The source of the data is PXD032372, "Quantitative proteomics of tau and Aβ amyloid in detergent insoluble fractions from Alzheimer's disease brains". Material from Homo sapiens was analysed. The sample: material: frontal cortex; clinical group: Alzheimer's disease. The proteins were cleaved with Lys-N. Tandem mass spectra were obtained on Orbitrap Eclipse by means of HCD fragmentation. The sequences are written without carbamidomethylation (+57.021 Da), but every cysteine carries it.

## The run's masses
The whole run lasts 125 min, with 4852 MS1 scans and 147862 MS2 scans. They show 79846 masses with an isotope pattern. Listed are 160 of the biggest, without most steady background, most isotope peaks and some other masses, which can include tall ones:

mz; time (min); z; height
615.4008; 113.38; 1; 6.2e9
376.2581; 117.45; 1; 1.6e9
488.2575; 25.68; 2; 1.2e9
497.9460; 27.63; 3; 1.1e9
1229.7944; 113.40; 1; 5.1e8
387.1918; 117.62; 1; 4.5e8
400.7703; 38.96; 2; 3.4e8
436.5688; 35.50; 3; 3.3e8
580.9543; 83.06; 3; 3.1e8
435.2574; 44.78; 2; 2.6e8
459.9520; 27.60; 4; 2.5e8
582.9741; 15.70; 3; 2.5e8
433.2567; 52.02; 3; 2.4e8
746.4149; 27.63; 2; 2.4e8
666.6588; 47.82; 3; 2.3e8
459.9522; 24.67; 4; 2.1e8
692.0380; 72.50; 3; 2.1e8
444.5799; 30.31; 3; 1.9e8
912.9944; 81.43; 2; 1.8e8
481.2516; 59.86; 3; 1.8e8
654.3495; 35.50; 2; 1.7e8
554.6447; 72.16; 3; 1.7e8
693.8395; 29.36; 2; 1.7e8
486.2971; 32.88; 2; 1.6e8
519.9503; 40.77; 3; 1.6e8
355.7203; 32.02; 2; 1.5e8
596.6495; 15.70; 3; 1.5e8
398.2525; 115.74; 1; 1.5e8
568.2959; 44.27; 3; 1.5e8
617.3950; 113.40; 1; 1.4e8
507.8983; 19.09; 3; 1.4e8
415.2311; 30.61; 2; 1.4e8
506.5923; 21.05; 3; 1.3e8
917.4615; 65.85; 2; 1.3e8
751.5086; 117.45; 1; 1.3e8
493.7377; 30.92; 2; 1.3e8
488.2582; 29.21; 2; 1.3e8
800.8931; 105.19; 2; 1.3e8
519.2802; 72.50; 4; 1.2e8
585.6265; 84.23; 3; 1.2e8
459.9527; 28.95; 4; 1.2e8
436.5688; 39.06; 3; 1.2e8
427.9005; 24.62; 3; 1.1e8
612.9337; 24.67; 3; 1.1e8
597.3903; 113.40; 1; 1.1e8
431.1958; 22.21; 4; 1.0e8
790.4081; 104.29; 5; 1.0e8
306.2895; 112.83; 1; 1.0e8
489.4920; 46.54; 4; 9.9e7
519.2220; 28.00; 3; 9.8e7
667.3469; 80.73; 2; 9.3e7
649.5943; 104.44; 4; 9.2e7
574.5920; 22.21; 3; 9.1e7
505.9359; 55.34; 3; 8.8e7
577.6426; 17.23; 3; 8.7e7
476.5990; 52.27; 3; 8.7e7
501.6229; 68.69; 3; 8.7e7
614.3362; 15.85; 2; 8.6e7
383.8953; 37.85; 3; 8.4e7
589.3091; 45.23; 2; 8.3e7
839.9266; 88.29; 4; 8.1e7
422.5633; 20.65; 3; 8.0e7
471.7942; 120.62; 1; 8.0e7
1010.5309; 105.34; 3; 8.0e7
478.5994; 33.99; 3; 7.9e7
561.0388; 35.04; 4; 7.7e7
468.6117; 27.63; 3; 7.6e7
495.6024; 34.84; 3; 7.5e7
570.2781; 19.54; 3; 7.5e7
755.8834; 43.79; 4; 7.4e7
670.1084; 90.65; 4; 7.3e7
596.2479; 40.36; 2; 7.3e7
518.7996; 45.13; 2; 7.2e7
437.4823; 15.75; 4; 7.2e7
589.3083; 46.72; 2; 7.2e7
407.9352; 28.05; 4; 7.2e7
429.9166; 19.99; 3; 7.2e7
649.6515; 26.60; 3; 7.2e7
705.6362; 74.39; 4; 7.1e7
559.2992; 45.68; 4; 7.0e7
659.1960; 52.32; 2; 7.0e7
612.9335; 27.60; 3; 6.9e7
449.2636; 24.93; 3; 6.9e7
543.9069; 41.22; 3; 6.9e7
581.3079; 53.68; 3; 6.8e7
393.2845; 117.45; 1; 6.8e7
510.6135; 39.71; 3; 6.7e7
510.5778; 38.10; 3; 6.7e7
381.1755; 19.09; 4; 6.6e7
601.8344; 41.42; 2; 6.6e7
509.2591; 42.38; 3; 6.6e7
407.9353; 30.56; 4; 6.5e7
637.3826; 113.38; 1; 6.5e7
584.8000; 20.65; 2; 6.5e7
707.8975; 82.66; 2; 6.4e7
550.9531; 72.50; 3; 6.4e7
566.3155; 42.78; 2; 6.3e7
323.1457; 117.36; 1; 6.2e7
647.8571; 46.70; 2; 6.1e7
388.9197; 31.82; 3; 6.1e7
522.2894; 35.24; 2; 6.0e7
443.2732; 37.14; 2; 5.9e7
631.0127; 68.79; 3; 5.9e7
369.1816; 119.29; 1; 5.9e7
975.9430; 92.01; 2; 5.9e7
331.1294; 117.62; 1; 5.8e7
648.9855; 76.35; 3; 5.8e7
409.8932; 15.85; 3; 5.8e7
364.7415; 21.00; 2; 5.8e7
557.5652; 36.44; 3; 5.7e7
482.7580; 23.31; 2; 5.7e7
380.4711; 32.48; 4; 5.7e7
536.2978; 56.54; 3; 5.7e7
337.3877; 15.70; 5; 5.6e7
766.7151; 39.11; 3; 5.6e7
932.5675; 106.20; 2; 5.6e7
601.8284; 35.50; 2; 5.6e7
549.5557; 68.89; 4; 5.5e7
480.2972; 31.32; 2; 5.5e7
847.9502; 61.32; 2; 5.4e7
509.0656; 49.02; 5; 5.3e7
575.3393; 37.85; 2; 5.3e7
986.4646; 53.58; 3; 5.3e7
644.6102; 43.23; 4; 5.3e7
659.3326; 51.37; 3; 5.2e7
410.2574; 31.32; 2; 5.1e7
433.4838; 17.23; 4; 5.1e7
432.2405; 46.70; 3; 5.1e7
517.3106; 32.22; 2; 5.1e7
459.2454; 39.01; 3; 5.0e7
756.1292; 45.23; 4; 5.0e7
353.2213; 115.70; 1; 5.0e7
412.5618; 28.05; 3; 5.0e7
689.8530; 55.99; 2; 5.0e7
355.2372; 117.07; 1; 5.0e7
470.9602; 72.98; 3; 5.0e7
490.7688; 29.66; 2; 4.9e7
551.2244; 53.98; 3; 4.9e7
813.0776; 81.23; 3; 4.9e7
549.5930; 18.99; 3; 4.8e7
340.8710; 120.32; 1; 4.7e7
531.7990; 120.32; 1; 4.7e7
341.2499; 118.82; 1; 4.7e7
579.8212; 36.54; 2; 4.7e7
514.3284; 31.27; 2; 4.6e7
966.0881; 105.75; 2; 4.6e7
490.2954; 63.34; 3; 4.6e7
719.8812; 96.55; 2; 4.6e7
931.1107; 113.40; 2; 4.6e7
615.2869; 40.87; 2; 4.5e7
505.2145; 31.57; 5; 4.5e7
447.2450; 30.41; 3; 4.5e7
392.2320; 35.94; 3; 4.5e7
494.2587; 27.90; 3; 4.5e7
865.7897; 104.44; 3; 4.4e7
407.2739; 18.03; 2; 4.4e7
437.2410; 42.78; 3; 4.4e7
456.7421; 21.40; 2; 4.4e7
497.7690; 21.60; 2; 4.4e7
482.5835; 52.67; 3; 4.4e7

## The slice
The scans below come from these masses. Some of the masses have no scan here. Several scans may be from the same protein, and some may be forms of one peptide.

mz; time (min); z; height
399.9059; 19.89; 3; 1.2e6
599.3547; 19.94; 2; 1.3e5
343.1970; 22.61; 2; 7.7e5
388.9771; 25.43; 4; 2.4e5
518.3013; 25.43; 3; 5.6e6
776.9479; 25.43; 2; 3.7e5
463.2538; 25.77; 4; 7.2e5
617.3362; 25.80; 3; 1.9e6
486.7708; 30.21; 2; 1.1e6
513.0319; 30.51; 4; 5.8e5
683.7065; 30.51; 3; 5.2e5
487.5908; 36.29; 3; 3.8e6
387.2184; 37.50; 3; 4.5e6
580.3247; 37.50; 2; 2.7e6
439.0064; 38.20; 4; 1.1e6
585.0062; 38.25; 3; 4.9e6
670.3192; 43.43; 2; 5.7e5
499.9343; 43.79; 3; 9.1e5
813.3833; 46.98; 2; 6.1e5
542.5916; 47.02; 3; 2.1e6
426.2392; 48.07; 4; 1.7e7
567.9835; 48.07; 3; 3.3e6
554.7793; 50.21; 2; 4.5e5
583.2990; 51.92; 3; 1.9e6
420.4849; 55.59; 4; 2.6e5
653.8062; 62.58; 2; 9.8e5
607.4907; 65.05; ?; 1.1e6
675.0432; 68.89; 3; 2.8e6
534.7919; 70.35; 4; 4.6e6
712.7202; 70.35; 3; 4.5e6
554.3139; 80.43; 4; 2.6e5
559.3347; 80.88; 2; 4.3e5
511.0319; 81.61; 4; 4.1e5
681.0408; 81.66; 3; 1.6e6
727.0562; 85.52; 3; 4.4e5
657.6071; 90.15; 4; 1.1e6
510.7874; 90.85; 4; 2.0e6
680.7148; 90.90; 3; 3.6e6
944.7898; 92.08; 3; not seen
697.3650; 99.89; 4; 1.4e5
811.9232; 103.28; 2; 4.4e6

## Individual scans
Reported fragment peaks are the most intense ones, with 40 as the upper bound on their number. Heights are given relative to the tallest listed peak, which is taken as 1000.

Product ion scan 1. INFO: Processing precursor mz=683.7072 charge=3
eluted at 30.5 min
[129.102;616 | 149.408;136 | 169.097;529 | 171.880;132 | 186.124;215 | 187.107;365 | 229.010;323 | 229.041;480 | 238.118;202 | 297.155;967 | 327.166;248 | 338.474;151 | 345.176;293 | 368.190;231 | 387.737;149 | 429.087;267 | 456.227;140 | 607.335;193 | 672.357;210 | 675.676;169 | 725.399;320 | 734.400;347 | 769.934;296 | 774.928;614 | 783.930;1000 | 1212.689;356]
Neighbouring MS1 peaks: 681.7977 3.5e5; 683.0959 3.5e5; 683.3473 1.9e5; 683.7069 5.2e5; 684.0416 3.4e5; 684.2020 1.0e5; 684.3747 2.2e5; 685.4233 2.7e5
Putative peptide: KAKDQTKAQAAAPASVPAQAP (90%)
What each peak is:
  187.107 y2
  672.357 b6
  1212.689 b12
  734.400 b15²⁺
  783.930 b16²⁺
  169.097 y2-H2O
  297.155 y3-H2O
  368.190 y4-H2O
  725.399 b15-H2O²⁺
  774.928 b16-H2O²⁺
  327.166 int(APAS)

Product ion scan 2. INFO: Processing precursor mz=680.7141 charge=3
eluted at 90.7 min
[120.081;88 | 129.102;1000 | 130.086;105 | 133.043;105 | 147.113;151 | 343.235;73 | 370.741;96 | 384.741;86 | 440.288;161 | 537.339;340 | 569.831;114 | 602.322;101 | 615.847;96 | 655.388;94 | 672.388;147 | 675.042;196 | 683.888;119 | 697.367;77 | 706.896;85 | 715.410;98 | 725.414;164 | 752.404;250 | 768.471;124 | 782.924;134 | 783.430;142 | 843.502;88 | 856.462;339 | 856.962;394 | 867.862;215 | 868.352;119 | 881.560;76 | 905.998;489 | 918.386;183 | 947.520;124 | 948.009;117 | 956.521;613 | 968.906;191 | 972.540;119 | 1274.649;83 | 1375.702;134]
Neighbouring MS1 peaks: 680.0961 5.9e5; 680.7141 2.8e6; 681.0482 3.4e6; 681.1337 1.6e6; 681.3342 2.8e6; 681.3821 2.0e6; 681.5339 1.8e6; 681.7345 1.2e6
Putative peptide: KTVFDEAIRAVLCPPPVK (99%)
What each peak is:
  147.113 y1
  343.235 y3
  440.288 y4
  537.339 y5
  697.367 y6
  725.414 y13²⁺
  782.924 y14²⁺
  856.462 y15²⁺
  905.998 y16²⁺
  956.521 y17²⁺
  615.847 b11²⁺
  672.388 b12²⁺
  752.404 b13²⁺
  947.520 b17²⁺
  129.102 y1-H2O
  130.086 y1-NH3
  948.009 y17-NH3²⁺
  675.042 precursor-NH3³⁺
  120.081 immonium F
  133.043 immonium C(cam)
  783.430 y14²⁺ iso1
  856.962 y15²⁺ iso1

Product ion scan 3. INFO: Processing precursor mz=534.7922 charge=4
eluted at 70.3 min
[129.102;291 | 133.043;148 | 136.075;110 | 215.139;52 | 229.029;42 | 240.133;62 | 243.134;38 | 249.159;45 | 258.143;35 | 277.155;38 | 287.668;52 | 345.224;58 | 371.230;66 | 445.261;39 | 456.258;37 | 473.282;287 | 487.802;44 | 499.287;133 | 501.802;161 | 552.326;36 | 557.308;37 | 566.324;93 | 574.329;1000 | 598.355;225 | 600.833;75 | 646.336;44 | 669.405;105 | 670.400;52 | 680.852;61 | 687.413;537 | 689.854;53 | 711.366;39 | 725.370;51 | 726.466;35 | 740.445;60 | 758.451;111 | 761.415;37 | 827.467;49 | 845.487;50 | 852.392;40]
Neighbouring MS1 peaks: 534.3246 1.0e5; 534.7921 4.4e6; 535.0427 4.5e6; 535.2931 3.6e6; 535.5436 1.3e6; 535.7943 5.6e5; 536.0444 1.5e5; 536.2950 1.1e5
Putative peptide: KEIGAVKYLECSALTQRGL (99%)
What each peak is:
  345.224 y3
  473.282 y4
  574.329 y5
  287.668 y5²⁺
  687.413 y6
  758.451 y7
  845.487 y8
  258.143 b2
  371.230 b3
  499.287 b5
  598.355 b6
  445.261 b8²⁺
  501.802 b9²⁺
  566.324 b10²⁺
  646.336 b11²⁺
  689.854 b12²⁺
  725.370 b13²⁺
  456.258 y4-NH3
  557.308 y5-NH3
  669.405 y6-H2O
  740.445 y7-H2O
  827.467 y8-H2O
  240.133 b2-H2O
  680.852 b12-H2O²⁺
  215.139 int(LT)
  243.134 int(EI)
  249.159 int(YL-CO)
  277.155 int(YL)
  133.043 immonium C(cam)
  136.075 immonium Y

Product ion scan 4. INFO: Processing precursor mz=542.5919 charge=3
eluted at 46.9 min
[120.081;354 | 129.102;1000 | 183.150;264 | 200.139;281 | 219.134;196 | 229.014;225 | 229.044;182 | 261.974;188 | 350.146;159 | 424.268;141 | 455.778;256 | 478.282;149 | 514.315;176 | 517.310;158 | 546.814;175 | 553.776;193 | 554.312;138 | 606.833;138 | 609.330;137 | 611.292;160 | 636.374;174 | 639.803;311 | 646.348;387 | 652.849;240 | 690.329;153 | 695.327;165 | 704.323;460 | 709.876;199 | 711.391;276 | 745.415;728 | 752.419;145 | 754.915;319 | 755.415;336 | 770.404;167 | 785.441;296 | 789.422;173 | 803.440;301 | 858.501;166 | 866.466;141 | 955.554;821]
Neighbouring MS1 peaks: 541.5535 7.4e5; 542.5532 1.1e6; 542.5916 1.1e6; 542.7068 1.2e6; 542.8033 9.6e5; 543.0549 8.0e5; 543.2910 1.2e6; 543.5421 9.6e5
Putative peptide: KRFLEDTTDDGELS (90%)
What each peak is:
  219.134 y2
  789.422 b6
  553.776 b9²⁺
  611.292 b10²⁺
  639.803 b11²⁺
  704.323 b12²⁺
  120.081 immonium F
Another precursor seems to contribute: KKHLEINPDHPIVETLRQ [z=4] - y4 517.310, y5 646.348, y7 858.501, y8 955.554

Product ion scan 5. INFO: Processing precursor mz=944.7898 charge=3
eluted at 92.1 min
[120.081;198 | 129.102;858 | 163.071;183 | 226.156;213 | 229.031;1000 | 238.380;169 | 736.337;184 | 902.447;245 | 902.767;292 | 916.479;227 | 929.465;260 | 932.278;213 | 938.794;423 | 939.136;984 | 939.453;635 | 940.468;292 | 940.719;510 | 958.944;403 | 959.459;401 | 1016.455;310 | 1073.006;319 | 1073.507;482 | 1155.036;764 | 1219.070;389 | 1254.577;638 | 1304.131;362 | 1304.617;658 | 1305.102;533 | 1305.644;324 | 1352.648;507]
Putative peptide: KPVAEYIDQQFEQYFRDESGLNR (90%)
What each peak is:
  958.944 y15²⁺
  1016.455 y16²⁺
  1073.006 y17²⁺
  1219.070 y19²⁺
  1254.577 y20²⁺
  1304.131 y21²⁺
  1352.648 y22²⁺
  226.156 b2
  916.479 b8
  938.794 precursor-H2O³⁺
  120.081 immonium F
  939.136 precursor-H2O³⁺ iso1
  1073.507 y17²⁺ iso1

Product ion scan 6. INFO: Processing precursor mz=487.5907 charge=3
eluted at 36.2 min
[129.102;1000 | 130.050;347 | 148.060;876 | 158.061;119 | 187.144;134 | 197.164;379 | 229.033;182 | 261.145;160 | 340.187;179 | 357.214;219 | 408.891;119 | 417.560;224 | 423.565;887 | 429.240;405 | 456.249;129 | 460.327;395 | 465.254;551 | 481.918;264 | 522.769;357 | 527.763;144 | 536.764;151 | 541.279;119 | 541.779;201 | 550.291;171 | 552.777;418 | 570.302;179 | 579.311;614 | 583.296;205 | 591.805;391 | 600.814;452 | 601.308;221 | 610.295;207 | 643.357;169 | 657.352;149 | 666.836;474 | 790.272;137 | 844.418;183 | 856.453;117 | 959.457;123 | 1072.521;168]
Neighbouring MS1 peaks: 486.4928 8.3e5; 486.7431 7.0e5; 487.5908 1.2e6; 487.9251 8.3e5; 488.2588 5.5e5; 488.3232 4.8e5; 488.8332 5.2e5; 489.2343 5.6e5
Putative peptide: KLDLRDDKDTIE (99%)
What each peak is:
  148.060 y1
  261.145 y2
  552.777 y9²⁺
  610.295 y10²⁺
  666.836 y11²⁺
  357.214 b3
  856.453 b7
  550.291 b9²⁺
  600.814 b10²⁺
  657.352 b11²⁺
  130.050 y1-H2O
  340.187 b3-NH3
  541.779 b9-NH3²⁺
  591.805 b10-H2O²⁺
  481.918 precursor-NH3³⁺

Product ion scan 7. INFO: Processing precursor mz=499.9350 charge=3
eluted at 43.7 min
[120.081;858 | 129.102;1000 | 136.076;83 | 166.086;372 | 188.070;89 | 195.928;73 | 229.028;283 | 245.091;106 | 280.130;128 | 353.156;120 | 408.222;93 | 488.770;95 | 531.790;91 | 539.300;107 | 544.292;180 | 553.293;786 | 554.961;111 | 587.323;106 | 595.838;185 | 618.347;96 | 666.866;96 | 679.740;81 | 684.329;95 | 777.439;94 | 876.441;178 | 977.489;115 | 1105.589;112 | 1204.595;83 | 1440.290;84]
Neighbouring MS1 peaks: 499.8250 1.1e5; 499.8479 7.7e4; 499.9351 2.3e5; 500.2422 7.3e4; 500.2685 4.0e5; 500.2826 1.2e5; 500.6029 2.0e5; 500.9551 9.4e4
Putative peptide: KTSTTVRTTEINF (90%)
What each peak is:
  166.086 y1
  280.130 y2
  618.347 b6
  488.770 b9²⁺
  1105.589 b10
  553.293 b10²⁺
  666.866 b12²⁺
  531.790 y9-H2O²⁺
  544.292 b10-H2O²⁺
  120.081 immonium F

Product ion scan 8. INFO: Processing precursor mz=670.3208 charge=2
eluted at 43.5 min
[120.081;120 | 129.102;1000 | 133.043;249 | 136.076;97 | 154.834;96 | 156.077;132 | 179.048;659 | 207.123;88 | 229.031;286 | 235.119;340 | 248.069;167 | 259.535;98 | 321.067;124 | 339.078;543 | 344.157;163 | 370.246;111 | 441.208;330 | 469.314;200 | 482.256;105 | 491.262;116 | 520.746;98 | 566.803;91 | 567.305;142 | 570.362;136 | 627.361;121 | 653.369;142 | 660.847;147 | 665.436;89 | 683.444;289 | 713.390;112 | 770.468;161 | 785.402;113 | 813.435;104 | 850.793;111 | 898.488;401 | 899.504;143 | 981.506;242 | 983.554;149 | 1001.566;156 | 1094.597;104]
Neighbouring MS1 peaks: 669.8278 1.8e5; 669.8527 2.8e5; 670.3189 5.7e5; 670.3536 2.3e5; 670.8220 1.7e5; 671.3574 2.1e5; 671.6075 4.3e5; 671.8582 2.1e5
Putative peptide: KGAIVTISSGSCC (99%)
What each peak is:
  179.048 y1
  339.078 y2
  370.246 b4
  469.314 b5
  570.362 b6
  683.444 b7
  770.468 b8
  1001.566 b11
  321.067 y2-H2O
  665.436 b7-H2O
  983.554 b11-H2O
  133.043 immonium C(cam)

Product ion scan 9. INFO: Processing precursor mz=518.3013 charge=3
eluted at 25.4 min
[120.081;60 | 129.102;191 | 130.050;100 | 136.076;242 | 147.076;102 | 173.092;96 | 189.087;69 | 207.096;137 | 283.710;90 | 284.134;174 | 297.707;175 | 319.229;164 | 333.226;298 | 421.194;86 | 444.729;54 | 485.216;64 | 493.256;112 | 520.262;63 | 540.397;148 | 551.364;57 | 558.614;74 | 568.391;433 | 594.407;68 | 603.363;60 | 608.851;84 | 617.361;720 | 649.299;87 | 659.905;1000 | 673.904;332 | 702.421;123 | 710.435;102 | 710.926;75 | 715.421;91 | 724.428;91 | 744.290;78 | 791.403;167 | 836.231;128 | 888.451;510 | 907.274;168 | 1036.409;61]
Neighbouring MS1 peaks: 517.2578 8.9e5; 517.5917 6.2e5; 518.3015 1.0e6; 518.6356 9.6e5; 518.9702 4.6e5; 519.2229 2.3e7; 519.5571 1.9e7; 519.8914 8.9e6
Putative peptide: KRIVAPPGGRSNITS (90%)
What each peak is:
  207.096 y2
  791.403 y8
  888.451 y9
  444.729 y9²⁺
  493.256 y10²⁺
  568.391 b5
  333.226 b6²⁺
  617.361 b12²⁺
  673.904 b13²⁺
  724.428 b14²⁺
  189.087 y2-H2O
  520.262 y11-NH3²⁺
  551.364 b5-NH3
  608.851 b12-NH3²⁺
  715.421 b14-H2O²⁺
  540.397 a5

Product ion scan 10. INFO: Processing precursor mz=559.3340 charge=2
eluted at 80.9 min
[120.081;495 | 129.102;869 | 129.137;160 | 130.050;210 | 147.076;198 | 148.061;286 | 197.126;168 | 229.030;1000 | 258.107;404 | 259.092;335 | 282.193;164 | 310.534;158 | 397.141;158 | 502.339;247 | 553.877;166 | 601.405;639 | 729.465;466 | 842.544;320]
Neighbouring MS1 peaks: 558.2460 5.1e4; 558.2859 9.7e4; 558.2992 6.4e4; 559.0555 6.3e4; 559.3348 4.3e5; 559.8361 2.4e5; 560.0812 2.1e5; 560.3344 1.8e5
Putative peptide: KLFLVQLQE (99%)
What each peak is:
  148.061 y1
  502.339 b4
  601.405 b5
  729.465 b6
  842.544 b7
  130.050 y1-H2O
  258.107 y2-H2O
  259.092 y2-NH3
  120.081 immonium F

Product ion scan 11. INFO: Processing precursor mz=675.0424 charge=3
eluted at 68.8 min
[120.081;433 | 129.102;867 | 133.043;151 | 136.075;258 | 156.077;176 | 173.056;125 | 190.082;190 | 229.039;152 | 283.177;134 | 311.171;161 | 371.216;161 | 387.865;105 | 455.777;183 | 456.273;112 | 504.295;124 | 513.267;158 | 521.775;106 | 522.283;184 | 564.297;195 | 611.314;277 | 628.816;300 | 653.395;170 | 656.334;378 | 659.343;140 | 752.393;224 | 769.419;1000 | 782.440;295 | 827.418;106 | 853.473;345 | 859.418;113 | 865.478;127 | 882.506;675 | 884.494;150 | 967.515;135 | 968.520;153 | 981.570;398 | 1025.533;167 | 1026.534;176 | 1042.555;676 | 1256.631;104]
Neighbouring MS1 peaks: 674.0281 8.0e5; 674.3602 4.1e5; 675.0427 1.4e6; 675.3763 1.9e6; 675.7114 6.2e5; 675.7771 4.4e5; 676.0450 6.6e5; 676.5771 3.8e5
Putative peptide: KQIGDNLIVPGGVKTIEANG (90%)
What each peak is:
  190.082 y2
  1042.555 y11
  521.775 y11²⁺
  656.334 b6
  769.419 b7
  882.506 b8
  981.570 b9
  173.056 y2-NH3
  1025.533 y11-NH3
  513.267 y11-NH3²⁺
  120.081 b2-H2O²⁺
  752.393 b7-NH3
  865.478 b8-NH3
  311.171 int(VPGG)
  1026.534 y11-NH3 iso1

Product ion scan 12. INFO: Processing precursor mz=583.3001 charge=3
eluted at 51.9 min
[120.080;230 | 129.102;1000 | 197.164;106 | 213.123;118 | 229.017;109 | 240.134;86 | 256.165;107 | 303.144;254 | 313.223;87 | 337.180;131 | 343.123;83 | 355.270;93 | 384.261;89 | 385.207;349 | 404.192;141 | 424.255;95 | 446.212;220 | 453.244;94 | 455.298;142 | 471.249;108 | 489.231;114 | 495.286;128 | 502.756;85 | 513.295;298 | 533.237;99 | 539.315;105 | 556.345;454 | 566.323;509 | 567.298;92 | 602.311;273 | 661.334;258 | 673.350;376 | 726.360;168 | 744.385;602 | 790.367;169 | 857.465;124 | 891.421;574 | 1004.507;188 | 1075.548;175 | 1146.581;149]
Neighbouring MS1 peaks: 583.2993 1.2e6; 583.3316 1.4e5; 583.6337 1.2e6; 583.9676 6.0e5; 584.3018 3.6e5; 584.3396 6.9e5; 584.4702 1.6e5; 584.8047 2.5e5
Putative peptide: KSDGTIAAITEKETHF (99%)
What each peak is:
  303.144 y2
  404.192 y3
  533.237 y4
  661.334 y5
  790.367 y6
  891.421 y7
  446.212 y7²⁺
  1004.507 y8
  502.756 y8²⁺
  1075.548 y9
  1146.581 y10
  489.231 b5
  602.311 b6
  673.350 b7
  337.180 b7²⁺
  744.385 b8
  857.465 b9
  471.249 b10-NH3²⁺
  256.165 int(IAA)
  120.080 immonium F

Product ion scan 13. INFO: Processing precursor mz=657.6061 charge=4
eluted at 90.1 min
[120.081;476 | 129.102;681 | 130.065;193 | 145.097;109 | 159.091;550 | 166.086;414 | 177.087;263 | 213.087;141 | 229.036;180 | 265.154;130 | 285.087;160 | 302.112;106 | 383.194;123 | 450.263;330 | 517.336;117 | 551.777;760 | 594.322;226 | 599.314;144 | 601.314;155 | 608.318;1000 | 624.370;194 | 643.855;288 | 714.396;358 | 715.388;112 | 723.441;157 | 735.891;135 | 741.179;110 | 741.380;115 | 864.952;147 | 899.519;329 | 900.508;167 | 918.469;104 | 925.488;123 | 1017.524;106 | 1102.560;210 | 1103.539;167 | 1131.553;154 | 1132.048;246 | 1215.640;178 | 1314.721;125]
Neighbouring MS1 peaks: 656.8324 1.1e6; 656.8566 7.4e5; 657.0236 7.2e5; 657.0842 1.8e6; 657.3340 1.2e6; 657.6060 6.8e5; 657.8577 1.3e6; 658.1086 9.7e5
Putative peptide: KGRISVGSDSDLVIWDPDAVKIVSA (90%)
What each peak is:
  177.087 y2
  517.336 y5
  899.519 y9
  450.263 y9²⁺
  1102.560 b11
  551.777 b11²⁺
  1215.640 b12
  608.318 b12²⁺
  1314.721 b13
  714.396 b14²⁺
  864.952 b16²⁺
  599.314 b12-H2O²⁺
  213.087 int(DP)
  302.112 int(WD)
  383.194 int(PDAV)
  624.370 int(PDAVKI)
  159.091 immonium W

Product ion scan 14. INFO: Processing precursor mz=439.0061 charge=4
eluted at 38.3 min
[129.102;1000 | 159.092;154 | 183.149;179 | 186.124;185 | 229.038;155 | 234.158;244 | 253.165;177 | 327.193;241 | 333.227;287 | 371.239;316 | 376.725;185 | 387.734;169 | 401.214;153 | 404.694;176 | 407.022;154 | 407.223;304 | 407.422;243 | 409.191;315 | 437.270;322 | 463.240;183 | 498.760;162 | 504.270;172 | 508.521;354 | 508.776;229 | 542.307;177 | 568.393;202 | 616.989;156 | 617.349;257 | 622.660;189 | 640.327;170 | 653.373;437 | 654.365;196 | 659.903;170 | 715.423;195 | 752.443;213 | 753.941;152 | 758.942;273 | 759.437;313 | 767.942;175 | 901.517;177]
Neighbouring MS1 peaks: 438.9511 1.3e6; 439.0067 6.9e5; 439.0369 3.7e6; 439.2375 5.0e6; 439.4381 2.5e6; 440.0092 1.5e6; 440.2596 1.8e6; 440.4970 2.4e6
Putative peptide: KRIVAPPGGRSNITSLS (90%)
What each peak is:
  542.307 y16³⁺
  568.393 b5
  333.227 b6²⁺
  767.942 b15²⁺
  715.423 b14-H2O²⁺
  758.942 b15-H2O²⁺
  759.437 b15-NH3²⁺

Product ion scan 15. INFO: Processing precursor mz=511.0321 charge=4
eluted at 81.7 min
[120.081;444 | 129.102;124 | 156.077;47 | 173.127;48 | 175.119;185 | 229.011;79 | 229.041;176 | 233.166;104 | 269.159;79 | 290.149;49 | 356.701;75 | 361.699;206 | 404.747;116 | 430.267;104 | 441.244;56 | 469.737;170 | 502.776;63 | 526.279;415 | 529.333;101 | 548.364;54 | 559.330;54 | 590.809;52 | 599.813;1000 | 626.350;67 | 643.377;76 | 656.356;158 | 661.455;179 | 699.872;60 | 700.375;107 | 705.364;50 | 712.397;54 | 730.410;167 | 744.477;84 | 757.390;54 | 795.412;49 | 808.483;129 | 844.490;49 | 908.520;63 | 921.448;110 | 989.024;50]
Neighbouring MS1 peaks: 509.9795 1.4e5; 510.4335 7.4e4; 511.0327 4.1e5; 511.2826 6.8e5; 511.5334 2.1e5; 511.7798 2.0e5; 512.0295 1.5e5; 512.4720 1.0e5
Putative peptide: KSTLVNSLFLTDLYRDR (99%)
What each peak is:
  175.119 y1
  290.149 y2
  361.699 y5²⁺
  469.737 y7²⁺
  526.279 y8²⁺
  599.813 y9²⁺
  656.356 y10²⁺
  699.872 y11²⁺
  430.267 b4
  529.333 b5
  643.377 b6
  730.410 b7
  705.364 y5-NH3
  921.448 y7-NH3
  590.809 y9-H2O²⁺
  626.350 b6-NH3
  712.397 b7-H2O
  356.701 b7-H2O²⁺
  120.081 immonium F

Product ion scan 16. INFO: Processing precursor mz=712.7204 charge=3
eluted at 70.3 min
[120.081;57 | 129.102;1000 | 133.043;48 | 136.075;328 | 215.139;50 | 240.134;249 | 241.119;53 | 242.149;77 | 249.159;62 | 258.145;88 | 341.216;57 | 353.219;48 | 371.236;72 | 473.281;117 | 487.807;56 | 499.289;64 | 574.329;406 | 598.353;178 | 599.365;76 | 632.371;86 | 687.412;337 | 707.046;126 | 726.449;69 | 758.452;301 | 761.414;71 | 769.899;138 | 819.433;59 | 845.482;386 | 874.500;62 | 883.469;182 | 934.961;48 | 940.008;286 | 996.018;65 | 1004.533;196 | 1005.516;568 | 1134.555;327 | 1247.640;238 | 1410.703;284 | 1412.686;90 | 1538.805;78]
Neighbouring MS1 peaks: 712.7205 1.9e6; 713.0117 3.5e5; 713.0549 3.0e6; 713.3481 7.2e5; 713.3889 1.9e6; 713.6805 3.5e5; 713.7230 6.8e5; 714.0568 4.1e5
Same neutral mass as scan 3, in a different charge state and at about the same time. Recurring here: scan 3's b2, b5, b6, y4, y5, y6, y7 and y8.
Putative peptide: KEIGAVKYLECSALTQRGL (99%)
What each peak is:
  473.281 y4
  574.329 y5
  687.412 y6
  758.452 y7
  845.482 y8
  1005.516 y9
  1134.555 y10
  1247.640 y11
  1410.703 y12
  1538.805 y13
  769.899 y13²⁺
  819.433 y14²⁺
  883.469 y16²⁺
  940.008 y17²⁺
  1004.533 y18²⁺
  258.145 b2
  499.289 b5
  598.353 b6
  726.449 b7
  996.018 y18-NH3²⁺
  240.134 b2-H2O
  241.119 b2-NH3
  353.219 b3-H2O
  707.046 precursor-NH3³⁺
  215.139 int(LT)
  242.149 int(IGA)
  341.216 int(IGAV)
  133.043 immonium C(cam)
  136.075 immonium Y

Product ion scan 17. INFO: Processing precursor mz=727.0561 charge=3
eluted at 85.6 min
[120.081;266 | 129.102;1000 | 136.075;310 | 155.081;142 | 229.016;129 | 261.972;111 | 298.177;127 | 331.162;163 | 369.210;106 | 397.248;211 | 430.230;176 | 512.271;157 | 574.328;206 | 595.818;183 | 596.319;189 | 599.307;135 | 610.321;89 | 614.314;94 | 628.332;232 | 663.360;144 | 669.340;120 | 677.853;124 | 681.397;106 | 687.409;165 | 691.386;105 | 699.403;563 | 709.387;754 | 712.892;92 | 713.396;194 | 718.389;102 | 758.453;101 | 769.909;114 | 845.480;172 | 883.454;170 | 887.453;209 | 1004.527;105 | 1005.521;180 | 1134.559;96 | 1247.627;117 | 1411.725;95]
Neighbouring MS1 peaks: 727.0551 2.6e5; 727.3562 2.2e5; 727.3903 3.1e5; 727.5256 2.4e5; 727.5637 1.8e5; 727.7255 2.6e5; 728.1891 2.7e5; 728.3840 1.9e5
Compared with scan 3, this peptide measures about 43.01 Da heavier. The peaks in common include scan 3's y5, y6, y7 and y8.
Putative peptide: (+43.01)-KEIGAVKYLECSALTQRGL (65%); or K(+43.01)EIGAVKYLECSALTQRGL (5%); or none of these (30%)
Positional isomers that this scan does not fully resolve.
What each peak is (top candidate):
  574.328 y5
  687.409 y6
  758.453 y7
  845.480 y8
  1005.521 y9
  1134.559 y10
  1247.627 y11
  769.909 y13²⁺
  883.454 y16²⁺
  1004.527 y18²⁺
  136.075 immonium Y

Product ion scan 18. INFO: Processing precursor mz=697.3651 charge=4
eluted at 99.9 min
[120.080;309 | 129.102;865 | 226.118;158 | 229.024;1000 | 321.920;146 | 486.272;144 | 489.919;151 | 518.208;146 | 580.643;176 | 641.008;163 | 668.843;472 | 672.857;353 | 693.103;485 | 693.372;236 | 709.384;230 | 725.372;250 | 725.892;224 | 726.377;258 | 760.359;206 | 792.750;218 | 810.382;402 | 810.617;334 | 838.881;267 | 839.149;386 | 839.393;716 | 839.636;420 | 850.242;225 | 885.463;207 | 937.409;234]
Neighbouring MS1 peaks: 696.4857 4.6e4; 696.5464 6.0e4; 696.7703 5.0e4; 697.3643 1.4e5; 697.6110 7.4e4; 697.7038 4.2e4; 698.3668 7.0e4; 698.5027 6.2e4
Putative peptide: no confident match

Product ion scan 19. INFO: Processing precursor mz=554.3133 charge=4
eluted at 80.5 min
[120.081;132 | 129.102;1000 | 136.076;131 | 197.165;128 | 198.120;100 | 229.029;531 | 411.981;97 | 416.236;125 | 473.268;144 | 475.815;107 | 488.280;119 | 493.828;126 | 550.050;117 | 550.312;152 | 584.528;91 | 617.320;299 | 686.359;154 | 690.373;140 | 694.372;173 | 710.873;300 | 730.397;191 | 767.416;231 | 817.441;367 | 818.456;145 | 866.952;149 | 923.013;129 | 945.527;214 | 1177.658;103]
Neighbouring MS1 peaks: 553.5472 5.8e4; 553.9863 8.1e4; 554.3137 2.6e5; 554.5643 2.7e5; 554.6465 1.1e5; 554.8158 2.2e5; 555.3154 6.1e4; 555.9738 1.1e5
Putative peptide: KQIITDKDDLVKSIEELAR (90%)
What each peak is:
  488.280 y4
  617.320 y5
  730.397 y6
  817.441 y7
  945.527 y8
  473.268 y8²⁺
  694.372 y12²⁺
  923.013 y16²⁺
  120.081 b2-H2O²⁺
  550.050 precursor-NH3⁴⁺

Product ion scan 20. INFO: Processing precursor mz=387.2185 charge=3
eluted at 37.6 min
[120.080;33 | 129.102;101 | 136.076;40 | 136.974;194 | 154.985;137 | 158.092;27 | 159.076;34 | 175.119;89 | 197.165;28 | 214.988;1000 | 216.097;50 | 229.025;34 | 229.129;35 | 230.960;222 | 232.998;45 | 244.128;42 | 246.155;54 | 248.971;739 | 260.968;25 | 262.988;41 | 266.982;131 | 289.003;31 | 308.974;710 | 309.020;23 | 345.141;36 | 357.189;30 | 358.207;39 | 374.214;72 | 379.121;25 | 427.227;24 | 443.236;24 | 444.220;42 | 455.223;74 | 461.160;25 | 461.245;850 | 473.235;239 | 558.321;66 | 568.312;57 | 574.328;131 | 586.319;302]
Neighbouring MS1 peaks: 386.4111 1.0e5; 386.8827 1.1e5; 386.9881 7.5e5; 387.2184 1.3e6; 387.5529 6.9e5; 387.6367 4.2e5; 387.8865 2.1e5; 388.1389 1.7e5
Putative peptide: KSAADLISQAR (99%)
What each peak is:
  175.119 y1
  246.155 y2
  374.214 y3
  461.245 y4
  574.328 y5
  358.207 b4
  473.235 b5
  586.319 b6
  158.092 y1-NH3
  229.129 y2-NH3
  357.189 y3-NH3
  443.236 y4-H2O
  444.220 y4-NH3
  455.223 b5-H2O
  568.312 b6-H2O
  558.321 a6
  345.141 int(SAAD)

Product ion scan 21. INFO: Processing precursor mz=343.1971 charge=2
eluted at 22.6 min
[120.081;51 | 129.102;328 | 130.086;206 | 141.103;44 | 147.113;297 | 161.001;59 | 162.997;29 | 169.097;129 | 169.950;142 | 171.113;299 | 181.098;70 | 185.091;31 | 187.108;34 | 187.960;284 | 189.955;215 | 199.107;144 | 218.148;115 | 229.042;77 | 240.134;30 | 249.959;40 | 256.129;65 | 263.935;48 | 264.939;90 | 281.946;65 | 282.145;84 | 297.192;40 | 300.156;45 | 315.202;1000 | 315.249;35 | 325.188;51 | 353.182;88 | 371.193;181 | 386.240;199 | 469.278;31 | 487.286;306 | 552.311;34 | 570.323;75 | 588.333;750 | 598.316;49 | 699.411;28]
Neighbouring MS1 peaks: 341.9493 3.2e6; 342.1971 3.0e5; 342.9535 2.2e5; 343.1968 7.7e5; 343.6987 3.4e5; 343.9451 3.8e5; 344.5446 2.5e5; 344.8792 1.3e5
Putative peptide: PTTAPAK (99%)
What each peak is:
  147.113 y1
  218.148 y2
  315.202 y3
  386.240 y4
  487.286 y5
  588.333 y6
  199.107 b2
  300.156 b3
  371.193 b4
  129.102 y1-H2O
  130.086 y1-NH3
  297.192 y3-H2O
  469.278 y5-H2O
  570.323 y6-H2O
  181.098 b2-H2O
  282.145 b3-H2O
  353.182 b4-H2O
  171.113 a2
  141.103 int(AP-CO)
  169.097 int(AP)
  240.134 int(APA)

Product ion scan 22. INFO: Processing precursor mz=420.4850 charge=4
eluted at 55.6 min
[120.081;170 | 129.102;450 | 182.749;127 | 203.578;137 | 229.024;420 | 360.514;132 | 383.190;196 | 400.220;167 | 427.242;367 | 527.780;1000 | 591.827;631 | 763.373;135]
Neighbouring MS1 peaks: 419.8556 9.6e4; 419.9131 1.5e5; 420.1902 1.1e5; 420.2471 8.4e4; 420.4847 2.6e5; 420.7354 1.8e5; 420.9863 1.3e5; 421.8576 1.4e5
Putative peptide: KGVDPKFLRNMRFA (60%); or none of these (40%)
What each peak is:
  527.780 y8²⁺
  591.827 y9²⁺
  427.242 y10³⁺
  400.220 b4
  383.190 b4-NH3
  120.081 immonium F

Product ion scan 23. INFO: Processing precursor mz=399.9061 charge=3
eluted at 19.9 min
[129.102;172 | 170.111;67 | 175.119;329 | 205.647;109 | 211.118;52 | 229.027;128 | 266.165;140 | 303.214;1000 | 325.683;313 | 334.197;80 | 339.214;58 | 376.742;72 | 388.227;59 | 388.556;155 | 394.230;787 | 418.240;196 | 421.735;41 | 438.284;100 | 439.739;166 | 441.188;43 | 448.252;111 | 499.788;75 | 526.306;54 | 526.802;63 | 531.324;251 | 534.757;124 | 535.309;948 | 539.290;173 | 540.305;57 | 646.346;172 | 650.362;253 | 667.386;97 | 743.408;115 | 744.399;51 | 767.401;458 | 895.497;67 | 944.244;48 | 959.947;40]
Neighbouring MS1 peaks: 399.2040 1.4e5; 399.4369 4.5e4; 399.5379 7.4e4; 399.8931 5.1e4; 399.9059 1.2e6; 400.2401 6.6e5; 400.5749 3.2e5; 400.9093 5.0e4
Putative peptide: KARVPDLDKR (99%)
What each peak is:
  175.119 y1
  303.214 y2
  418.240 y3
  531.324 y4
  266.165 y4²⁺
  646.346 y5
  743.408 y6
  421.735 y7²⁺
  499.788 y8²⁺
  535.309 y9²⁺
  667.386 b6
  334.197 b6²⁺
  895.497 b8
  448.252 b8²⁺
  526.306 y9-H2O²⁺
  339.214 b3-NH3
  170.111 b3-NH3²⁺
  438.284 b4-NH3
  650.362 b6-NH3
  325.683 b6-NH3²⁺
  439.739 b8-NH3²⁺
  394.230 precursor-NH3³⁺

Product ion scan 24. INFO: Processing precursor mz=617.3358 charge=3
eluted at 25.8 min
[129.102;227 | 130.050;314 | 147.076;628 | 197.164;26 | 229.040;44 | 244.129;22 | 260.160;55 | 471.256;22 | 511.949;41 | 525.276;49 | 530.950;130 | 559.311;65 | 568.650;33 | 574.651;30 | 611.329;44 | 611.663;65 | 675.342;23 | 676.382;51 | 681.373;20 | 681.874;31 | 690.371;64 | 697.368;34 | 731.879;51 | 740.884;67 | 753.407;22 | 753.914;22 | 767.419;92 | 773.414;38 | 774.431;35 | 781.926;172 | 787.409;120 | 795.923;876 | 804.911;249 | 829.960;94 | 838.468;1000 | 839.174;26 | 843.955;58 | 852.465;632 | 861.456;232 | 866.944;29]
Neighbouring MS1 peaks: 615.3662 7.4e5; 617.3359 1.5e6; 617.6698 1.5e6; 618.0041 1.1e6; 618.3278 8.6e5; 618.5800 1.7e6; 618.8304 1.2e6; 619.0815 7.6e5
Putative peptide: KLQSPSRARGPGGSPGGLQ (90%)
What each peak is:
  147.076 y1
  260.160 y2
  471.256 y5
  697.368 y15²⁺
  740.884 y16²⁺
  804.911 y17²⁺
  861.456 y18²⁺
  690.371 b14²⁺
  767.419 b16²⁺
  795.923 b17²⁺
  852.465 b18²⁺
  130.050 y1-NH3
  731.879 y16-H2O²⁺
  681.373 b14-H2O²⁺
  787.409 b17-NH3²⁺
  843.955 b18-NH3²⁺
  611.329 precursor-H2O³⁺
  611.663 precursor-NH3³⁺
  681.874 b14-H2O²⁺ iso1

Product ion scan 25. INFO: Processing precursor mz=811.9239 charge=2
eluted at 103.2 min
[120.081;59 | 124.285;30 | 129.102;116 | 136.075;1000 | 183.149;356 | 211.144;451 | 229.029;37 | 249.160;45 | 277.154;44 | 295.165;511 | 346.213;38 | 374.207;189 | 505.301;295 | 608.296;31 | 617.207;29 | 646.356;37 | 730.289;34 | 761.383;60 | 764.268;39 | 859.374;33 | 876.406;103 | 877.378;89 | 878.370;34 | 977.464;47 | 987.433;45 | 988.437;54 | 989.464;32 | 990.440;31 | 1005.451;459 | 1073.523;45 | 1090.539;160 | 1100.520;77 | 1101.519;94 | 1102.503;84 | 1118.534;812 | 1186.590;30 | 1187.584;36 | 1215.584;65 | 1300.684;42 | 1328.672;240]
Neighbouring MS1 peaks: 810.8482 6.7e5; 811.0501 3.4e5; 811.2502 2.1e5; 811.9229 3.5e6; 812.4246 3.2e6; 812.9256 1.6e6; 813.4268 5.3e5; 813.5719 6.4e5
Putative peptide: KLFQEDDEIPLYL (90%)
What each peak is:
  295.165 y2
  505.301 y4
  646.356 b5
  761.383 b6
  876.406 b7
  1005.451 b8
  1118.534 b9
  1215.584 b10
  608.296 b10²⁺
  1328.672 b11
  277.154 y2-H2O
  859.374 b7-NH3
  987.433 b8-H2O
  988.437 b8-NH3
  1100.520 b9-H2O
  1101.519 b9-NH3
  1090.539 a9
  1300.684 a11
  183.149 int(IP-CO)
  211.144 int(IP)
  374.207 int(PLY)
  120.081 immonium F
  136.075 immonium Y

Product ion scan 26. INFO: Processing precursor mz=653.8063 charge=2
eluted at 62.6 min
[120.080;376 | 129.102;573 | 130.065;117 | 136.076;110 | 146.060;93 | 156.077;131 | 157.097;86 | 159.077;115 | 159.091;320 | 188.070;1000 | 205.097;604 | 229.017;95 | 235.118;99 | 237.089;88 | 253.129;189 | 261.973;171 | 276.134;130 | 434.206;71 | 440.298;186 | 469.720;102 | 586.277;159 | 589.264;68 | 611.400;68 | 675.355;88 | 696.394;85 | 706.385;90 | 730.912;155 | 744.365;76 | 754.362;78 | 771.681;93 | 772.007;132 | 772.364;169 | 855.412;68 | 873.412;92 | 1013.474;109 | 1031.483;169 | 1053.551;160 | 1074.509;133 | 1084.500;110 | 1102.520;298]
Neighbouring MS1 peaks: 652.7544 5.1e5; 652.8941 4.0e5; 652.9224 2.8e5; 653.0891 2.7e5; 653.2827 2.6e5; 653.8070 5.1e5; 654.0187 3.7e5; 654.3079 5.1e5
Putative peptide: KAQEEWTTGAW (99%)
What each peak is:
  205.097 y1
  276.134 y2
  434.206 y4
  772.364 b6
  873.412 b7
  1031.483 b9
  1102.520 b10
  754.362 b6-H2O
  1013.474 b9-H2O
  1084.500 b10-H2O
  744.365 a6
  159.091 immonium W

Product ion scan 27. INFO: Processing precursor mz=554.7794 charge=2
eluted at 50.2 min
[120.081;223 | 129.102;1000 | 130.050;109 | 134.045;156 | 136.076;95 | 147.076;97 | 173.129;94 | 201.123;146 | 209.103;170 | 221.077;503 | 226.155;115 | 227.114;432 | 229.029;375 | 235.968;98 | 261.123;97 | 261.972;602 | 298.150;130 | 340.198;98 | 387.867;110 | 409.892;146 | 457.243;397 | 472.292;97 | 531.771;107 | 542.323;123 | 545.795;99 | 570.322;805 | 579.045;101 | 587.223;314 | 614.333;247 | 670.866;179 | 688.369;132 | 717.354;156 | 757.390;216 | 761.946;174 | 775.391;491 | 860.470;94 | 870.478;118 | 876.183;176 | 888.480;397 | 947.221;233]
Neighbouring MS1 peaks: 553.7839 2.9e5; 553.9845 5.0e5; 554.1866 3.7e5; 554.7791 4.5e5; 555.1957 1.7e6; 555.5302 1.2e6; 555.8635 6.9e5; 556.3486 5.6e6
Putative peptide: KPVFSESLSD (99%)
What each peak is:
  134.045 y1
  221.077 y2
  226.155 b2
  472.292 b4
  688.369 b6
  888.480 b8
  757.390 b7-H2O
  870.478 b8-H2O
  120.081 immonium F

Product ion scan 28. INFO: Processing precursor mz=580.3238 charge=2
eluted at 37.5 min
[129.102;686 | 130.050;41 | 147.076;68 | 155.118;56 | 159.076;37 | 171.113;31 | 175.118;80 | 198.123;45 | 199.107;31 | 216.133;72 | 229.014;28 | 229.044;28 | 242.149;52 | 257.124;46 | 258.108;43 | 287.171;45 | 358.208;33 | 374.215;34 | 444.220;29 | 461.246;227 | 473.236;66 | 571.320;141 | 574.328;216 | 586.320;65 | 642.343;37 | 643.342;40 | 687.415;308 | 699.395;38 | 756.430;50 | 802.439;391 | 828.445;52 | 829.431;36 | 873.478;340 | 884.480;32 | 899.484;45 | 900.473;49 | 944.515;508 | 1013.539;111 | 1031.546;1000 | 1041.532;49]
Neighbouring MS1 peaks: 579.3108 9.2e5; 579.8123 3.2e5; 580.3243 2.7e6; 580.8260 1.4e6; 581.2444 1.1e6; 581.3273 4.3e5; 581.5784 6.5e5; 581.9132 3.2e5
Same neutral mass as scan 20, in a different charge state and at about the same time. Recurring here: scan 20's b4, b5, b6, y1, y3, y4 and y5.
Putative peptide: KSAADLISQAR (99%)
What each peak is:
  175.118 y1
  374.215 y3
  461.246 y4
  574.328 y5
  687.415 y6
  802.439 y7
  873.478 y8
  944.515 y9
  1031.546 y10
  216.133 b2
  287.171 b3
  358.208 b4
  473.236 b5
  586.320 b6
  699.395 b7
  444.220 y4-NH3
  1013.539 y10-H2O
  198.123 b2-H2O
  199.107 b2-NH3
  571.320 precursor-H2O²⁺
  159.076 int(SA)
  258.108 int(AAD)

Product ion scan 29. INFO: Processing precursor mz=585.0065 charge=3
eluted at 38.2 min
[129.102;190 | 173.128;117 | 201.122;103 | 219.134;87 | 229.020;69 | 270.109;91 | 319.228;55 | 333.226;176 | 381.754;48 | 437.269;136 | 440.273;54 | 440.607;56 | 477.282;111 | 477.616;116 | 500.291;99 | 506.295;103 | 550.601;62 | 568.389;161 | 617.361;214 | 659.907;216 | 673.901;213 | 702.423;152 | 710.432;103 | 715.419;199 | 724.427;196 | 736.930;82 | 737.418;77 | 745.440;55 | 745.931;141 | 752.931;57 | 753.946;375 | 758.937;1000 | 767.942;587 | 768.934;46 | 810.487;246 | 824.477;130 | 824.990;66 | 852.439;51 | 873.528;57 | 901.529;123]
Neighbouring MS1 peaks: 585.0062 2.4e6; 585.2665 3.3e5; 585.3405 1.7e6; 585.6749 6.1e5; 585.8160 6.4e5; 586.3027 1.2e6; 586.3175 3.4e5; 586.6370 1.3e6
Same neutral mass as scan 14, in a different charge state and at about the same time. Recurring here: that scan's b5, b6²⁺ and b15²⁺.
Putative peptide: KRIVAPPGGRSNITSLS (99%)
What each peak is:
  219.134 y2
  568.389 b5
  333.226 b6²⁺
  381.754 b7²⁺
  617.361 b12²⁺
  673.901 b13²⁺
  724.427 b14²⁺
  767.942 b15²⁺
  824.477 b16²⁺
  201.122 y2-H2O
  715.419 b14-H2O²⁺
  758.937 b15-H2O²⁺

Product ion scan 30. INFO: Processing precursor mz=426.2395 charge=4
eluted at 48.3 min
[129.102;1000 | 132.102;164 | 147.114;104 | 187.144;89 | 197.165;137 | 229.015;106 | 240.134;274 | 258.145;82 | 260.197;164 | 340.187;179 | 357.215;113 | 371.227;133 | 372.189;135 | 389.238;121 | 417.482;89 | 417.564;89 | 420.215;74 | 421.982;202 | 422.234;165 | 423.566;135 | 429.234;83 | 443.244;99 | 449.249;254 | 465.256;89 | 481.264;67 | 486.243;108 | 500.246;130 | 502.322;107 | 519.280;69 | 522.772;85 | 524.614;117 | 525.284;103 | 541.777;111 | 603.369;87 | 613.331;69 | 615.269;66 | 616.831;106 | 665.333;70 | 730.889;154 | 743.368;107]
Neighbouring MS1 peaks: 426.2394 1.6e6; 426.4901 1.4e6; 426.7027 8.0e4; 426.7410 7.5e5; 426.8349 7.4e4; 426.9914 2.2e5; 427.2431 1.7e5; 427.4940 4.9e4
Against scan 6, the neutral mass is about 241.18 Da heavier. Shared peaks include that scan's b3. Moved by the same mass, divided by the ion's charge: that scan's y1 to 389.238 (y3 here), y2 to 502.322 (y4 here), y10²⁺ to 730.889 (y12²⁺ here).
Putative peptide: KLDLRDDKDTIEKL (99%)
What each peak is:
  132.102 y1
  260.197 y2
  389.238 y3
  502.322 y4
  603.369 y5
  481.264 y8²⁺
  616.831 y10²⁺
  449.249 y11³⁺
  730.889 y12²⁺
  525.284 y13³⁺
  357.215 b3
  371.227 y3-H2O
  340.187 b3-NH3
  420.215 b7-NH3²⁺
  541.777 b9-NH3²⁺
  421.982 precursor-NH3⁴⁺
  500.246 int(DLRD)
  422.234 precursor-NH3⁴⁺ iso1

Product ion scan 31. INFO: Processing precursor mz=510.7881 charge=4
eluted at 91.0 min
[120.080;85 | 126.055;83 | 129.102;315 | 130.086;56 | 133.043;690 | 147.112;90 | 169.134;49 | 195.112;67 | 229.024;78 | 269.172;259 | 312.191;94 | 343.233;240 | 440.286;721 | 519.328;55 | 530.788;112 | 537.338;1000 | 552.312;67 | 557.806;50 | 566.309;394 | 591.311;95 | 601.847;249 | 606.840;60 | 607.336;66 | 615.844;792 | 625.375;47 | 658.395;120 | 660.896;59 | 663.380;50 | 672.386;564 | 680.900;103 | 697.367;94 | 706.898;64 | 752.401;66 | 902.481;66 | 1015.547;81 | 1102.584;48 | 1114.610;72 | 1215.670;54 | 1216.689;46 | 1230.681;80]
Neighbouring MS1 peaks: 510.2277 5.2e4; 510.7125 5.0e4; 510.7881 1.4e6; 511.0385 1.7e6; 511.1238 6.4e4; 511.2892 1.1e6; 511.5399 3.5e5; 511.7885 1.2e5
The same neutral mass as scan 2, at another charge and at about the same time. Recurring here: scan 2's b11²⁺, b12²⁺, b13²⁺, y1, y3, y4, y5 and y6.
Putative peptide: KTVFDEAIRAVLCPPPVK (99%)
What each peak is:
  147.112 y1
  343.233 y3
  440.286 y4
  537.338 y5
  269.172 y5²⁺
  697.367 y6
  625.375 y11²⁺
  660.896 y12²⁺
  591.311 b5
  530.788 b9²⁺
  566.309 b10²⁺
  1230.681 b11
  615.844 b11²⁺
  672.386 b12²⁺
  752.401 b13²⁺
  129.102 y1-H2O
  130.086 y1-NH3
  312.191 b3-NH3
  606.840 b11-H2O²⁺
  607.336 b11-NH3²⁺
  663.380 b12-H2O²⁺
  195.112 int(PP)
  120.080 immonium F
  133.043 immonium C(cam)

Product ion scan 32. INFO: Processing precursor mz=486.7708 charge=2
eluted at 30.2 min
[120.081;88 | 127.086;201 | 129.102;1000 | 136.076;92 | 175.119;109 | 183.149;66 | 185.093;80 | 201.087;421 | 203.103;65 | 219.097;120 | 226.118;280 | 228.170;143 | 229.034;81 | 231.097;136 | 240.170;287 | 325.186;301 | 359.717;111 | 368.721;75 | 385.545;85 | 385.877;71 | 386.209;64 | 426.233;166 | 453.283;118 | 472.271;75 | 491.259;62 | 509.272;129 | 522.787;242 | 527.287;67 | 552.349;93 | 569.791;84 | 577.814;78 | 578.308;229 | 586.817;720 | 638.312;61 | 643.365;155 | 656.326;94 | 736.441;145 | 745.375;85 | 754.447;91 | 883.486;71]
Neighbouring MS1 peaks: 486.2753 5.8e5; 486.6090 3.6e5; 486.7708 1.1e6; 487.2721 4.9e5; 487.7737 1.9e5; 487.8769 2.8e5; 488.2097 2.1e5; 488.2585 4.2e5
Putative peptide: KVPQVTTEA (99%)
What each peak is:
  219.097 y2
  745.375 y7
  228.170 b2
  453.283 b4
  552.349 b5
  754.447 b7
  883.486 b8
  201.087 y2-H2O
  736.441 b7-H2O
  368.721 b7-H2O²⁺
  325.186 int(VPQ)
  426.233 int(PQVT)
  656.326 int(PQVTTE)

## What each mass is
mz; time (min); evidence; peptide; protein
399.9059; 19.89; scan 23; KARVPDLDKR; GABARAPL1
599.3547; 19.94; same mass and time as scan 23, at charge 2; KARVPDLDKR; GABARAPL1
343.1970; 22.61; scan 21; PTTAPAK; CEND1
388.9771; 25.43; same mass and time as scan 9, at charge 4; KRIVAPPGGRSNITS; DPYSL3
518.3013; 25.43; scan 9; KRIVAPPGGRSNITS; DPYSL3
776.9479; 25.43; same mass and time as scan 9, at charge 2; KRIVAPPGGRSNITS; DPYSL3
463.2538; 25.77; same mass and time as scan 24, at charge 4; KLQSPSRARGPGGSPGGLQ; PPP1R14A
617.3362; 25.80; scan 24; KLQSPSRARGPGGSPGGLQ; PPP1R14A
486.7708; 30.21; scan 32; KVPQVTTEA; CEND1
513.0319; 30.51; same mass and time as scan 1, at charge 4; KAKDQTKAQAAAPASVPAQAP; RPL29
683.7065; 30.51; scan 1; KAKDQTKAQAAAPASVPAQAP; RPL29
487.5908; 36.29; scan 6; KLDLRDDKDTIE; RAC1 (or a close relative)
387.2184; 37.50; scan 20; KSAADLISQAR; DPYSL3
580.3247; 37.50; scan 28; KSAADLISQAR; DPYSL3
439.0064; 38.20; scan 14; KRIVAPPGGRSNITSLS; DPYSL3
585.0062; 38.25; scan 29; KRIVAPPGGRSNITSLS; DPYSL3
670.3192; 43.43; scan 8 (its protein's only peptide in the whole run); KGAIVTISSGSCC; HSDL1 (rests on one peptide)
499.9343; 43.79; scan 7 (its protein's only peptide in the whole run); KTSTTVRTTEINF; CRABP1 (or a close relative) (rests on one peptide)
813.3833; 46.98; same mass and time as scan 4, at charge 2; KRFLEDTTDDGELS; SEPTIN4
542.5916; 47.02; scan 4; KRFLEDTTDDGELS; SEPTIN4
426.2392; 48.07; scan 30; KLDLRDDKDTIEKL; RAC1 (or a close relative)
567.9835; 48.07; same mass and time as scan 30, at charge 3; KLDLRDDKDTIEKL; RAC1 (or a close relative)
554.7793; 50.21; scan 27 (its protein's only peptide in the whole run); KPVFSESLSD; TIMM8A (rests on one peptide)
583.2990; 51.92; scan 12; KSDGTIAAITEKETHF; SLC6A11
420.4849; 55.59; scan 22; KGVDPKFLRNMRFA (uncertain); RPL29, if the peptide is right
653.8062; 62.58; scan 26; KAQEEWTTGAW; SCAMP5
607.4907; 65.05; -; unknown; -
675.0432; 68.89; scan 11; KQIGDNLIVPGGVKTIEANG; DPYSL3
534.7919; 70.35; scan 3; KEIGAVKYLECSALTQRGL; RAC1
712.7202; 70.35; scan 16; KEIGAVKYLECSALTQRGL; RAC1
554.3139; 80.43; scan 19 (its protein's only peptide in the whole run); KQIITDKDDLVKSIEELAR; VPS37A (rests on one peptide)
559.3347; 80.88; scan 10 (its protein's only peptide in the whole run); KLFLVQLQE; NUDT21 (rests on one peptide)
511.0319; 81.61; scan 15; KSTLVNSLFLTDLYRDR; SEPTIN4
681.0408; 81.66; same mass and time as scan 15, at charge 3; KSTLVNSLFLTDLYRDR; SEPTIN4
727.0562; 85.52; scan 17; (+43.01)-KEIGAVKYLECSALTQRGL (uncertain); RAC1, if the peptide is right
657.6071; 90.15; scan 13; KGRISVGSDSDLVIWDPDAVKIVSA; DPYSL3
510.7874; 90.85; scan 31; KTVFDEAIRAVLCPPPVK; RAC1 (or a close relative)
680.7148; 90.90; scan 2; KTVFDEAIRAVLCPPPVK; RAC1 (or a close relative)
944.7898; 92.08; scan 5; KPVAEYIDQQFEQYFRDESGLNR; SEPTIN4
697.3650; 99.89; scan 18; unknown; -
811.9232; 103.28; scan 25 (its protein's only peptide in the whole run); KLFQEDDEIPLYL; COX7A2 (rests on one peptide)

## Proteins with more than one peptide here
- Scans 2, 3, 6, 16, 30 and 31: 4 peptides of Ras-related C3 botulinum toxin substrate 1 (RAC1, P63000). These scans cover residues 116-129 and 147-183 of its 192 residues. 3 of the peptides could also come from a close relative. Scan 17 may belong here too.
- Scans 4, 5 and 15: 3 peptides of Septin-4 (SEPTIN4, O43236). These scans cover residues 22-35, 157-173 and 223-245 of its 478 residues.
- Scans 9, 11, 13, 14, 20, 28 and 29: 5 peptides of Dihydropyrimidinase-related protein 3 (DPYSL3, Q14195). These scans cover residues 43-62, 258-268, 398-422 and 554-570 of its 570 residues.
- Scans 21 and 32: 2 peptides of Cell cycle exit and neuronal differentiation protein 1 (CEND1, Q8N111). These scans cover residues 16-24 and 55-61 of its 149 residues.